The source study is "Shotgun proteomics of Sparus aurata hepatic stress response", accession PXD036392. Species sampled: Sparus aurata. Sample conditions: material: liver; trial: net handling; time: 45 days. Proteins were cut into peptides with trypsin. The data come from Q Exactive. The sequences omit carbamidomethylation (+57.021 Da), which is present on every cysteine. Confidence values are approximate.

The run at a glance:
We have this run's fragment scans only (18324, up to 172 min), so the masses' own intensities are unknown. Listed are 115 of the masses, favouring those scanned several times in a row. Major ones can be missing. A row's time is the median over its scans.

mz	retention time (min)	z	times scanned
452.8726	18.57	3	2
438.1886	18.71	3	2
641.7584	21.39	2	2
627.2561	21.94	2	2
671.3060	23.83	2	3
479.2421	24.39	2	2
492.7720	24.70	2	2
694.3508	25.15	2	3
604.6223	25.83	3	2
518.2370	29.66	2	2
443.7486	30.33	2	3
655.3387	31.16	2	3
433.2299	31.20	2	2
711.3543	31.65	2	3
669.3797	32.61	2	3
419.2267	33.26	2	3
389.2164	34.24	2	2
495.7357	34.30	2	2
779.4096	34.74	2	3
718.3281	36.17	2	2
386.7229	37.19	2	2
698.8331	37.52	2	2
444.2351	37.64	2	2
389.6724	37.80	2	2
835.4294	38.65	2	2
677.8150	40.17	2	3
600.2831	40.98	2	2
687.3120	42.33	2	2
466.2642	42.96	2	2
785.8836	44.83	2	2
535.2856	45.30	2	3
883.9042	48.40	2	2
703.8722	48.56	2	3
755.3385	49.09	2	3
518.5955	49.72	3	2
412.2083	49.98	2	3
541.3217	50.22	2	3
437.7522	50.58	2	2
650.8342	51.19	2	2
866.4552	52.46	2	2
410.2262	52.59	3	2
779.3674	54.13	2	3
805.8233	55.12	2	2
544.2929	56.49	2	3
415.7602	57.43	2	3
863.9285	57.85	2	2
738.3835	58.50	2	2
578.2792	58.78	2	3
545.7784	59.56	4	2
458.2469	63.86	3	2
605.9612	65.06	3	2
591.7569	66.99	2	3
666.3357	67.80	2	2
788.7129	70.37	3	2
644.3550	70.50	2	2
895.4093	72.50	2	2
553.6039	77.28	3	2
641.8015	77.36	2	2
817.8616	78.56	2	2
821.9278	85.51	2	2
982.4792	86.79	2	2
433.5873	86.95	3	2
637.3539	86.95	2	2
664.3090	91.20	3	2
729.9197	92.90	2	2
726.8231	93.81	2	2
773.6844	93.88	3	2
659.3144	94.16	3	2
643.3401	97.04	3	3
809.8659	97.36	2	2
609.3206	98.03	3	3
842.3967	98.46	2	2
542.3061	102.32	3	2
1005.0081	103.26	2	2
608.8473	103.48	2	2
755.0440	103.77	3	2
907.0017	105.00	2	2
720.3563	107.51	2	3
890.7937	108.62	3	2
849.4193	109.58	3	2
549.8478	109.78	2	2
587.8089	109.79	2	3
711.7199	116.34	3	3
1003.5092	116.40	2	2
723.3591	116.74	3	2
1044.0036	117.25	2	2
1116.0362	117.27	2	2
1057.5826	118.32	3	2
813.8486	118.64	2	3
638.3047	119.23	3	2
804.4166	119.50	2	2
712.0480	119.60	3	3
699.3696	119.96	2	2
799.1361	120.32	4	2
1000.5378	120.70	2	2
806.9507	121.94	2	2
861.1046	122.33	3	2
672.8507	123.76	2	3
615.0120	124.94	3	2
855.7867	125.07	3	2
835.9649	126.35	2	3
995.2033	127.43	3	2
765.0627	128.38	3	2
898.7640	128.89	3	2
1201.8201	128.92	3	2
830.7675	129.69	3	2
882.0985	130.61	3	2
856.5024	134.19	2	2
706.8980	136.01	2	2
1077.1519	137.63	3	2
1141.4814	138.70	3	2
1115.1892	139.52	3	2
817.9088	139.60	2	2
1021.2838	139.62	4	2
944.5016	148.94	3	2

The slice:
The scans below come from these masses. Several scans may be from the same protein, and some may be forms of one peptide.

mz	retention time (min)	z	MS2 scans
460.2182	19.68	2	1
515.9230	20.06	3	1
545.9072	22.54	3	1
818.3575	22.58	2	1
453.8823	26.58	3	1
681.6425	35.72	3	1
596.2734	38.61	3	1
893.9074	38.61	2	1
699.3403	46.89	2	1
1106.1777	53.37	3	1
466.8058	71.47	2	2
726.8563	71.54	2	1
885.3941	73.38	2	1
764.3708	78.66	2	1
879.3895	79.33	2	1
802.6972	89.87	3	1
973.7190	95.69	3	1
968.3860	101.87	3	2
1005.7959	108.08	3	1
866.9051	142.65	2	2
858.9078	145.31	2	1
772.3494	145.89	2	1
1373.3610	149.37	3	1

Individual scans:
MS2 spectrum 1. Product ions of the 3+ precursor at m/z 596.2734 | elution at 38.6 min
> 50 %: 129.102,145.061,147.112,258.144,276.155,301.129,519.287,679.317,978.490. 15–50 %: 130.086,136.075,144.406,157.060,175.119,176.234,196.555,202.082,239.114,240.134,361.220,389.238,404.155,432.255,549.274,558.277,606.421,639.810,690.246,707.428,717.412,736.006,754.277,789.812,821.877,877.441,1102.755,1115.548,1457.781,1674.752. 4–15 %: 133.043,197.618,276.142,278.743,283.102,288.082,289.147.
Candidate peptides:
  SGSNYYHTCGGTLIEK, probability 99%
Assigned peaks: 129.102 [y1-H2O], 130.086 [y1-NH3], 133.043 [immonium C(cam)], 136.075 [immonium Y], 145.061 [b2], 147.112 [y1], 202.082 [SN internal], 239.114 [HT internal], 258.144 [y2-H2O], 276.155 [y2], 301.129 [YH internal], 389.238 [y3], 549.274 [y10-H2O 2+], 558.277 [y10 2+], 639.810 [y11 2+], 717.412 [y7], 821.877 [y14 2+], 877.441 [y8], 978.490 [y9], 1115.548 [y10]
Likely interfering peptide: GLGEHDCDHNEDAGVVCSASVR/4 at m/z 596.76, with 175.119 [y1], 361.220 [y3], 432.255 [y4], 519.287 [y5], 679.317 [y6]

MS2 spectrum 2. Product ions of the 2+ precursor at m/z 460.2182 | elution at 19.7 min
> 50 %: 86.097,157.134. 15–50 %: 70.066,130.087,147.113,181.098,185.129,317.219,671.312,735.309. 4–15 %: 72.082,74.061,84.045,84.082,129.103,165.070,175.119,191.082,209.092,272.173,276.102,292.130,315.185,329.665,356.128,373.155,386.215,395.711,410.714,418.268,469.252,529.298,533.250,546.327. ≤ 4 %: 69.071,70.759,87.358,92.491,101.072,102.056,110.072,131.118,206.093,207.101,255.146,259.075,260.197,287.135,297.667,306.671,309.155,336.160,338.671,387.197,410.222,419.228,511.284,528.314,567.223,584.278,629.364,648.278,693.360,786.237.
Candidate peptides:
  AISDM(ox)NPR, probability 99%
Assigned peaks: 70.066 [immonium P], 86.097 [immonium L/I], 157.134 [a2], 175.119 [y1], 185.129 [b2], 255.146 [y2-NH3], 272.173 [y2], 386.215 [y3], 469.252 [y4-CH4SO], 533.250 [y4], 584.278 [y5-CH4SO], 671.312 [y6-CH4SO], 735.309 [y6]
Likely interfering peptide: EPM(ox)QTGIK/2 at m/z 460.23, with 147.113 [y1], 260.197 [y2], 317.219 [y3], 418.268 [y4], 546.327 [y5], 693.360 [y6]

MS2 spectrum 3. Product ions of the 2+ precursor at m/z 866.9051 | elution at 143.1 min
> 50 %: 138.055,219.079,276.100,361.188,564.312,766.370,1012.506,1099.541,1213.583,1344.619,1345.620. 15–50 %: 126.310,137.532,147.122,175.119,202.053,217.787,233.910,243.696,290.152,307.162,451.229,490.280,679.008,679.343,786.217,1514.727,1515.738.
Candidate peptides:
  AM(ox)GIMNSFVSDIFER, probability 99%
Assigned peaks: 175.119 [y1], 219.079 [b2], 276.100 [b3], 451.229 [y3], 564.312 [y4], 679.343 [y5], 766.370 [y6], 1012.506 [y8], 1099.541 [y9], 1213.583 [y10], 1344.619 [y11], 1345.620 [y11 isotope], 1514.727 [y13], 1515.738 [y13 isotope]

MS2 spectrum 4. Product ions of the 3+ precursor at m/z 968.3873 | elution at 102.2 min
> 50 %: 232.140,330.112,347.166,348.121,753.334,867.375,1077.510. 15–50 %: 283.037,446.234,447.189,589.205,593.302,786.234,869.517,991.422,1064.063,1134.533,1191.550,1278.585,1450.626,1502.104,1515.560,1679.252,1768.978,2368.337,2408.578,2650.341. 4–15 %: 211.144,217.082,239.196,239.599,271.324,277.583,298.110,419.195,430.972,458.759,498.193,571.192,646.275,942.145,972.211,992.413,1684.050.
Candidate peptides:
  DTMVCGGGGAESGCNGDSGGPLNCFVDGR, probability 99%
Assigned peaks: 211.144 [PL internal], 217.082 [b2], 232.140 [y2], 330.112 [b3-H2O], 347.166 [y3], 348.121 [b3], 419.195 [a4], 446.234 [y4], 447.189 [b4], 589.205 [b5-H2O], 593.302 [y5], 753.334 [y6], 867.375 [y7], 1077.510 [y9], 1134.533 [y10], 1191.550 [y11], 1278.585 [y12], 1450.626 [y14]

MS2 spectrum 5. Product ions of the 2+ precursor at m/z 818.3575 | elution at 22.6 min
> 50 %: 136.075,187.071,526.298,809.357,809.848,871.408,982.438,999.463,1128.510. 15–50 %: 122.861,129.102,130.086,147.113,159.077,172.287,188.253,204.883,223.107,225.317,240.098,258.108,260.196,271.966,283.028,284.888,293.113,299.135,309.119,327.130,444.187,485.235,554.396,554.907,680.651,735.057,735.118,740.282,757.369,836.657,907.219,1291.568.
Candidate peptides:
  EGASYEQNCAHELK, probability 99%
Assigned peaks: 129.102 [y1-H2O], 130.086 [y1-NH3], 136.075 [immonium Y], 147.113 [y1], 159.077 [a2], 187.071 [b2], 240.098 [b3-H2O], 258.108 [b3], 260.196 [y2], 293.113 [YE internal], 327.130 [b4-H2O], 526.298 [y4], 757.369 [y6], 809.357 [precursor-H2O 2+], 809.848 [precursor-NH3 2+], 871.408 [y7], 982.438 [y8-NH3], 999.463 [y8], 1128.510 [y9], 1291.568 [y10]

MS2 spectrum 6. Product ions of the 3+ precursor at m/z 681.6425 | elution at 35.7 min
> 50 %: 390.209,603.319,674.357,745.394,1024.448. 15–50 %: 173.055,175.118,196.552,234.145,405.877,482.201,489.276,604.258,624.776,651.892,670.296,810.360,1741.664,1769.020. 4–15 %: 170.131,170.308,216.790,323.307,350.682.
Candidate peptides:
  DATGHPMVSGANCAANVGSAR, probability 90%
Assigned peaks: 175.118 [y1], 390.209 [y4], 482.201 [b5], 489.276 [y5], 603.319 [y6], 674.357 [y7], 745.394 [y8], 1024.448 [b11]

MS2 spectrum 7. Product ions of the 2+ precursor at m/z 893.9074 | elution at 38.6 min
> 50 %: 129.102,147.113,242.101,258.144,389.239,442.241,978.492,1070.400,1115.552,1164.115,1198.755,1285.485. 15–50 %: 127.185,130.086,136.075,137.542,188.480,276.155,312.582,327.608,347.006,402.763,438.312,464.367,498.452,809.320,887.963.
The same neutral mass as scan 1, in a different charge state and at about the same time. Recurring here: that scan's y1, y2, y3, y9 and y10.
Candidate peptides:
  SGSNYYHTCGGTLIEK, probability 90%
Assigned peaks: 129.102 [y1-H2O], 130.086 [y1-NH3], 136.075 [immonium Y], 147.113 [y1], 258.144 [y2-H2O], 276.155 [y2], 389.239 [y3], 809.320 [b7], 978.492 [y9], 1070.400 [b9], 1115.552 [y10], 1285.485 [b12]

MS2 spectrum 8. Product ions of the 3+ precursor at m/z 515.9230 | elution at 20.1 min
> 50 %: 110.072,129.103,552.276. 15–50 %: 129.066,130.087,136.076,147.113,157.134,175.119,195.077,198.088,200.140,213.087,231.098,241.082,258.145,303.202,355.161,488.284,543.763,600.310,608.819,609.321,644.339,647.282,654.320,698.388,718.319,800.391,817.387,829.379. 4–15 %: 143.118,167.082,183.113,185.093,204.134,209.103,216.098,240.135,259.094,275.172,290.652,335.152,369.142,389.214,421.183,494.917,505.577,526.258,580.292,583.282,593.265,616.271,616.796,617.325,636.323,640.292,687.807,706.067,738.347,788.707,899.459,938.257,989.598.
Candidate peptides:
  EEALSRDQEVNQK, probability 99%
Assigned peaks: 129.103 [y1-H2O], 130.087 [y1-NH3], 147.113 [y1], 231.098 [a2], 241.082 [b2-H2O], 258.145 [y2-NH3], 259.094 [b2], 275.172 [y2], 389.214 [y3], 488.284 [y4], 543.763 [y9-NH3 2+], 552.276 [y9 2+], 608.819 [y10 2+], 609.321 [y10 2+ isotope], 617.325 [y5], 644.339 [y11 2+]

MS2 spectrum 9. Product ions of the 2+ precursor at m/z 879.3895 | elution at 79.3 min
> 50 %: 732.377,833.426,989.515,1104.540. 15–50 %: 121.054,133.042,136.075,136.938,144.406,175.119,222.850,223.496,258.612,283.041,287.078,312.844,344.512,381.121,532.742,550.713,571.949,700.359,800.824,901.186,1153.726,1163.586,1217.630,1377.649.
Candidate peptides:
  YGCCLDGVTPAQGFGR, probability 90%
Assigned peaks: 133.042 [immonium C(cam)], 136.075 [immonium Y], 175.119 [y1], 381.121 [b3], 732.377 [y7], 833.426 [y8], 989.515 [y10], 1104.540 [y11], 1217.630 [y12], 1377.649 [y13]

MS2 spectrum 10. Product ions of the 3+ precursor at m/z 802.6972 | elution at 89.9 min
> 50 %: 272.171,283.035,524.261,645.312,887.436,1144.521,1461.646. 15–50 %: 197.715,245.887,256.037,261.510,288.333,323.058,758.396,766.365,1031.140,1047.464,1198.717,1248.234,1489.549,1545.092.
Candidate peptides:
  HTWVPYYGGSNPCELNCVPR, probability 90%
Assigned peaks: 272.171 [y2], 524.261 [b4], 645.312 [y5], 758.396 [y6], 766.365 [b6-H2O], 887.436 [y7], 1047.464 [y8], 1144.521 [y9]

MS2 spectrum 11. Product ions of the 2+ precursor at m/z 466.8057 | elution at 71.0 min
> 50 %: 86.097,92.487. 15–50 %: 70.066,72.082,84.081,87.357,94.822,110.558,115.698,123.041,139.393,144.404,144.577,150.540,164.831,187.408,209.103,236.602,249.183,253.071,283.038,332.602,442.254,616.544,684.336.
Candidate peptides:
  AHLLPLLR, probability 60%
Assigned peaks: 70.066 [immonium P], 86.097 [immonium L/I], 209.103 [b2]

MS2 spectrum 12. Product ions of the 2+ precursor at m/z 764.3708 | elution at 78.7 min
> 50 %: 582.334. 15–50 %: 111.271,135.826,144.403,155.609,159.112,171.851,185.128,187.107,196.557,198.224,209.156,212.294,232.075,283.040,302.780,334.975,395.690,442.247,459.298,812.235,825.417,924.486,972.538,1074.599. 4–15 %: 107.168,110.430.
Candidate peptides:
  SVACWVQDPVNPR, probability 90%
Assigned peaks: 159.112 [a2], 187.107 [b2], 582.334 [y5], 825.417 [y7], 924.486 [y8]

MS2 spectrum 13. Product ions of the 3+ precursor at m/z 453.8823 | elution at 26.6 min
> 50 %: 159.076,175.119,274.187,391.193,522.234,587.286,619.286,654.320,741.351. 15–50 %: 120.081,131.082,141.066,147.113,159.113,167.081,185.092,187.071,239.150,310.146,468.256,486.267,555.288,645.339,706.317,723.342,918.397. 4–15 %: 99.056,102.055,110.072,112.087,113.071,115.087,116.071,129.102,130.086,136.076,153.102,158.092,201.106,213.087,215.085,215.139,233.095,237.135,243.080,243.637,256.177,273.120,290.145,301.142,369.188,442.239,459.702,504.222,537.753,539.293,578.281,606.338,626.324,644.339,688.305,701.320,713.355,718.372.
Candidate peptides:
  DAVRPDSPMTDR, probability 99%
Assigned peaks: 112.087 [immonium R-NH3], 158.092 [y1-NH3], 159.076 [a2], 167.081 [SP-H2O internal], 175.119 [y1], 185.092 [SP internal], 187.071 [b2], 213.087 [PD internal], 215.085 [MT-H2O internal], 233.095 [MT internal], 256.177 [VR internal], 273.120 [y2-NH3], 290.145 [y2], 301.142 [y5-H2O 2+], 310.146 [y5 2+], 369.188 [RPD internal], 391.193 [y3], 442.239 [b4], 459.702 [y8 2+], 468.256 [VRPD internal], 504.222 [y4-H2O], 522.234 [y4], 537.753 [y9 2+], 539.293 [b5], 578.281 [y10-H2O 2+], 587.286 [y10 2+], 619.286 [y5], 626.324 [a6], 654.320 [b6], 688.305 [y6-H2O], 706.317 [y6], 713.355 [a7], 723.342 [b7-H2O], 741.351 [b7], 918.397 [y8]

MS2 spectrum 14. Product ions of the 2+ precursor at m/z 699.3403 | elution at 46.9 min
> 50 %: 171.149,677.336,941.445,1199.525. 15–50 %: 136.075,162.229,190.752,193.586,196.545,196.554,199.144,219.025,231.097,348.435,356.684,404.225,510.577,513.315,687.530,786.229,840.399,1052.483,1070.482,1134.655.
Candidate peptides:
  VVEETYCITQR, probability 99%
Assigned peaks: 136.075 [immonium Y], 171.149 [a2], 199.144 [b2], 231.097 [ET internal], 404.225 [y3], 677.336 [y5], 840.399 [y6], 941.445 [y7], 1052.483 [y8-H2O], 1070.482 [y8], 1199.525 [y9]

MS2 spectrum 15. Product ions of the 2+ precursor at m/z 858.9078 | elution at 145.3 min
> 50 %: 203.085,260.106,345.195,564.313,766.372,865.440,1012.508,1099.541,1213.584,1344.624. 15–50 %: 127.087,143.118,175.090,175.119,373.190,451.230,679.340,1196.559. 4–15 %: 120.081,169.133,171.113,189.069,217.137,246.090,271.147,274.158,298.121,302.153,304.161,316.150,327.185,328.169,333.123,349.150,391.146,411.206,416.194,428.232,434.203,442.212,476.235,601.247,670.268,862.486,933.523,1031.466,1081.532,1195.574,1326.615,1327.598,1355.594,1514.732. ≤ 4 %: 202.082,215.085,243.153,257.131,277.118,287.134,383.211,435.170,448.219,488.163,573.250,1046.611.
Compared with scan 3, the neutral mass is about 15.99 Da lighter. The peaks in common include scan 3's y4, y5, y6, y8, y9, y10, y11 and y13. Moved by the same mass: scan 3's b2 to 203.085, b3 to 260.106.
Candidate peptides:
  AMGIMNSFVSDIFER, probability 99%
Assigned peaks: 120.081 [immonium F], 143.118 [GI-CO internal], 171.113 [GI internal], 175.090 [a2], 175.119 [y1], 189.069 [MG internal], 202.082 [NS internal], 203.085 [b2], 246.090 [MN internal], 260.106 [b3], 277.118 [FE internal], 287.134 [y2-NH3], 302.153 [MGI internal], 304.161 [y2], 316.150 [SDI internal], 333.123 [MNS internal], 345.195 [a4], 349.150 [NSF internal], 373.190 [b4], 416.194 [GIMN internal], 434.203 [y3-NH3], 448.219 [NSFV internal], 451.230 [y3], 564.313 [y4], 601.247 [b6-NH3], 679.340 [y5], 766.372 [y6], 865.440 [y7], 1012.508 [y8], 1081.532 [y9-H2O], 1099.541 [y9], 1195.574 [y10-H2O], 1196.559 [y10-NH3], 1213.584 [y10], 1326.615 [y11-H2O], 1327.598 [y11-NH3], 1344.624 [y11], 1514.732 [y13]
Likely interfering peptide: GVHFNTFGGNPVACAIASSVLDTIK/3 at m/z 859.10, with 862.486 [y8], 933.523 [y9], 1031.466 [b10], 1046.611 [y10]

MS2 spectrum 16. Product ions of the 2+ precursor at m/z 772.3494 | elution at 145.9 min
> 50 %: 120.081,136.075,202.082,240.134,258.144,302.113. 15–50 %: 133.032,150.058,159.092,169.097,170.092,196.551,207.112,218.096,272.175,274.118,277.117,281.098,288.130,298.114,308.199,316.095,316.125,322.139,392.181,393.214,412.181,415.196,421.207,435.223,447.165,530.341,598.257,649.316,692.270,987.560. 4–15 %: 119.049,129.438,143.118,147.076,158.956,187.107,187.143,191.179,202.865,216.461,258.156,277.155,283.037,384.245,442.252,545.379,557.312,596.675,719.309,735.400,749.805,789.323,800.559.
Candidate peptides:
  VSAYIDWINSNMM, probability 99%
Assigned peaks: 136.075 [immonium Y], 150.058 [y1], 159.092 [immonium W], 169.097 [b2-H2O], 187.107 [b2], 240.134 [b3-H2O], 258.144 [b3], 281.098 [y2], 298.114 [NSN-H2O internal], 316.125 [NSN internal], 322.139 [SAY internal], 392.181 [YID internal], 393.214 [a4], 415.196 [IDW internal], 421.207 [b4], 435.223 [SAYI internal], 447.165 [NSNM internal], 649.316 [b6], 692.270 [y6-NH3]

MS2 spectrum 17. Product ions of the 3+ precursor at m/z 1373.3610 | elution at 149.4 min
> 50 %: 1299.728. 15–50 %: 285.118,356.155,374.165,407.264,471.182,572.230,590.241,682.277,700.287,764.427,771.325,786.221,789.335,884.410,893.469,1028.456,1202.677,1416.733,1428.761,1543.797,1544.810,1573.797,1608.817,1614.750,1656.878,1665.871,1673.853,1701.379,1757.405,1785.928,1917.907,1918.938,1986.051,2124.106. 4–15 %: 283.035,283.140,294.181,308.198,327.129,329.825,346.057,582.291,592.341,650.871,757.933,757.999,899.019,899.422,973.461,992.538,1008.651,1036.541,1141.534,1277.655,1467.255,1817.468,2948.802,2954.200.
Candidate peptides:
  SGSAADTQAIADVVTYQLGFHSIELDEPPLVETAANLFK, probability 99%
Assigned peaks: 285.118 [b4-H2O], 294.181 [y2], 308.198 [PPL internal], 356.155 [b5-H2O], 374.165 [b5], 407.264 [y3], 471.182 [b6-H2O], 572.230 [b7-H2O], 590.241 [b7], 592.341 [y5], 700.287 [b8-H2O], 764.427 [y7], 771.325 [b9-H2O], 789.335 [b9], 884.410 [b10-H2O], 893.469 [y8], 973.461 [b11], 992.538 [y9], 1202.677 [y11], 1299.728 [y12], 1416.733 [y25 2+], 1428.761 [y13], 1543.797 [y14], 1544.810 [y14 isotope], 1608.817 [y29 2+], 1656.878 [y15], 1785.928 [y16], 1986.051 [y18]

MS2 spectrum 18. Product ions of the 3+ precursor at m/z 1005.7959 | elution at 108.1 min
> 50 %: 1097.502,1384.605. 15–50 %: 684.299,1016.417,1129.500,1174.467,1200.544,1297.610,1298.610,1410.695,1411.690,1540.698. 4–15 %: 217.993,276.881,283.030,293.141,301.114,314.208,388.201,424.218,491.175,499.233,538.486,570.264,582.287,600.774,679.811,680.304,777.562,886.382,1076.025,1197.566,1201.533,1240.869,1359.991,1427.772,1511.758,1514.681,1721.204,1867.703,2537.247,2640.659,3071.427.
Candidate peptides:
  EPGDNQQHQLAGTVGVPICQAMMEYNK, probability 60%
Assigned peaks: 424.218 [y3], 491.175 [CQAM internal], 499.233 [PICQ internal], 600.774 [b11-H2O 2+], 679.811 [b13-H2O 2+], 680.304 [b13-NH3 2+], 684.299 [y5], 886.382 [y7], 1016.417 [b9-H2O], 1129.500 [b10-H2O], 1174.467 [y9], 1200.544 [b11-H2O], 1201.533 [b11-NH3], 1384.605 [y11], 1514.681 [b15-H2O], 1540.698 [y13]

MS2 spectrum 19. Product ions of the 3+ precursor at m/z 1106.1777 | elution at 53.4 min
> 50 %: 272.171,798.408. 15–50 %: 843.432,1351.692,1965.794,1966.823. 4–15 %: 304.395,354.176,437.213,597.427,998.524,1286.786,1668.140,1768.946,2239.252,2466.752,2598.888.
Candidate peptides:
  CGTASRPVSVETCNSQACPGAQTVPSVQDPR, probability 60%
Assigned peaks: 272.171 [y2], 354.176 [PGAQ internal], 798.408 [y7], 998.524 [y9], 1351.692 [y13]

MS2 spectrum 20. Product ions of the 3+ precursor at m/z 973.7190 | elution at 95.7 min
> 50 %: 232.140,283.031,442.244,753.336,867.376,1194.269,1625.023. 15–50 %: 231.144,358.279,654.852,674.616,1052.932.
Against scan 4, the neutral mass is about 16.00 Da heavier. The peaks in common include that scan's y2, y6 and y7.
Candidate peptides:
  DTM(ox)VCGGGGAESGCNGDSGGPLNCFVDGR, probability 60%
Assigned peaks: 232.140 [y2], 753.336 [y6], 867.376 [y7]

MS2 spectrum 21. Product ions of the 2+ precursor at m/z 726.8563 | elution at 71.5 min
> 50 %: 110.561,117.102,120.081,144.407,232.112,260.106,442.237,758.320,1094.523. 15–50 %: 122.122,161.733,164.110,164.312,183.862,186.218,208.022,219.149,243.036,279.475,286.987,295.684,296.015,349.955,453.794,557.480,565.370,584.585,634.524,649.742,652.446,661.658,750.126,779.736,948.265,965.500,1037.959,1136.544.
Candidate peptides:
  VCVETVESGIMTK, probability 90%
Assigned peaks: 232.112 [a2], 260.106 [b2], 965.500 [y9], 1094.523 [y10]

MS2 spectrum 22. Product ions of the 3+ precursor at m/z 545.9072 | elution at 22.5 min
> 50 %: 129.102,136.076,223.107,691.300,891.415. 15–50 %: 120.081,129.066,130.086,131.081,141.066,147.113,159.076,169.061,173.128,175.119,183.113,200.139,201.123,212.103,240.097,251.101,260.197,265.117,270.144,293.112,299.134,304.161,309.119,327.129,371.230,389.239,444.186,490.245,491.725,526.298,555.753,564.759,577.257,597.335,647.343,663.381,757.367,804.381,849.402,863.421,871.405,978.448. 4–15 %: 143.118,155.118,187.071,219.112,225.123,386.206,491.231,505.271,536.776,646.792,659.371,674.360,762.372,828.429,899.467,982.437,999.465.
The same neutral mass as scan 5, in a different charge state and at about the same time. The peaks in common include that scan's b2, y1, y2, y4, y6, y7 and y8.
Candidate peptides:
  EGASYEQNCAHELK, probability 99%
Assigned peaks: 129.102 [y1-H2O], 130.086 [y1-NH3], 136.076 [immonium Y], 147.113 [y1], 159.076 [a2], 169.061 [b2-H2O], 187.071 [b2], 240.097 [b3-H2O], 260.197 [y2], 327.129 [b4-H2O], 371.230 [y3-H2O], 389.239 [y3], 491.231 [y8-H2O 2+], 491.725 [y8-NH3 2+], 526.298 [y4], 555.753 [y9-H2O 2+], 564.759 [y9 2+], 597.335 [y5], 757.367 [y6], 871.405 [y7], 982.437 [y8-NH3], 999.465 [y8]

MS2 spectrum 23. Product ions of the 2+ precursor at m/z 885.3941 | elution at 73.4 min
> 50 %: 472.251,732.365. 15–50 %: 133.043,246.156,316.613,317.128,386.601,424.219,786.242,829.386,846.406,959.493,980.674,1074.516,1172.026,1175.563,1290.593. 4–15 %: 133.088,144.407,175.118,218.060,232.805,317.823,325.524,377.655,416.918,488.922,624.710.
Candidate peptides:
  VGCYDTDLNPYPEAR, probability 99%
Assigned peaks: 133.043 [immonium C(cam)], 175.118 [y1], 218.060 [GC internal], 246.156 [y2], 317.128 [b3], 472.251 [y4], 732.365 [y6], 829.386 [y7-NH3], 846.406 [y7], 959.493 [y8], 1074.516 [y9], 1175.563 [y10], 1290.593 [y11]

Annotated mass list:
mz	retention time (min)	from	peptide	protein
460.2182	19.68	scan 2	AISDM(ox)NPR	Bactericidal permeability-increasing protein (A0A671Z349)
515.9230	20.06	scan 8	EEALSRDQEVNQK	SLC16A10
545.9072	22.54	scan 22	EGASYEQNCAHELK	NDUFB10
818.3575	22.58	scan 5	EGASYEQNCAHELK	NDUFB10
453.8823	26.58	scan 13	DAVRPDSPMTDR	TTC38
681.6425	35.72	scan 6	DATGHPMVSGANCAANVGSAR	Bactericidal permeability-increasing protein (A0A671Z349)
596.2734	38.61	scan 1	SGSNYYHTCGGTLIEK	CELA1
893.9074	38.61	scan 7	SGSNYYHTCGGTLIEK	CELA1
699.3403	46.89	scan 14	VVEETYCITQR	paplnb
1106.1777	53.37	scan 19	CGTASRPVSVETCNSQACPGAQTVPSVQDPR (uncertain)	paplnb, if the peptide is right
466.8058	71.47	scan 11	AHLLPLLR (uncertain)	PCBD1, if the peptide is right
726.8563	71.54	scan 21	VCVETVESGIMTK	a variant or close relative of IDH2
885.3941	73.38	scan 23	VGCYDTDLNPYPEAR	paplnb
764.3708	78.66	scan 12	SVACWVQDPVNPR	paplnb
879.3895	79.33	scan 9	YGCCLDGVTPAQGFGR	paplnb
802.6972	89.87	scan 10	HTWVPYYGGSNPCELNCVPR	paplnb
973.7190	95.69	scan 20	DTM(ox)VCGGGGAESGCNGDSGGPLNCFVDGR (uncertain)	CELA1, if the peptide is right
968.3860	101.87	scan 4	DTMVCGGGGAESGCNGDSGGPLNCFVDGR	CELA1
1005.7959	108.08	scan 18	EPGDNQQHQLAGTVGVPICQAMMEYNK (uncertain)	TTC38, if the peptide is right
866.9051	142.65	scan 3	AM(ox)GIMNSFVSDIFER	Histone H2A (A0A671TSD9)
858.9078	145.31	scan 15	AMGIMNSFVSDIFER	Histone H2A (A0A671TSD9)
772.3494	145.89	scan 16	VSAYIDWINSNMM	CELA1
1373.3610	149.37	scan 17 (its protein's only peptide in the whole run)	SGSAADTQAIADVVTYQLGFHSIELDEPPLVETAANLFK	PSMB6 (rests on one peptide)

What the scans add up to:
- Scans 1, 4, 7 and 16: 3 peptides of pancreatic elastase (CELA1, A0A671UE78). These scans cover residues 53-68, 201-229 and 256-268 of its 268 residues. Scan 20 may belong here too.
- Scans 2 and 6: 2 peptides of Bactericidal permeability-increasing protein (LOC115583869, A0A671Z349). These scans cover residues 140-160 and 197-204 of its 471 residues.
- Scans 9, 10, 12, 14 and 23: 5 peptides of Papilin b, proteoglycan-like sulfated glycoprotein (paplnb, A0A671WLB3). These scans cover residues 102-121, 210-233, 332-346 and 449-464 of its 571 residues. Scan 19 may belong here too.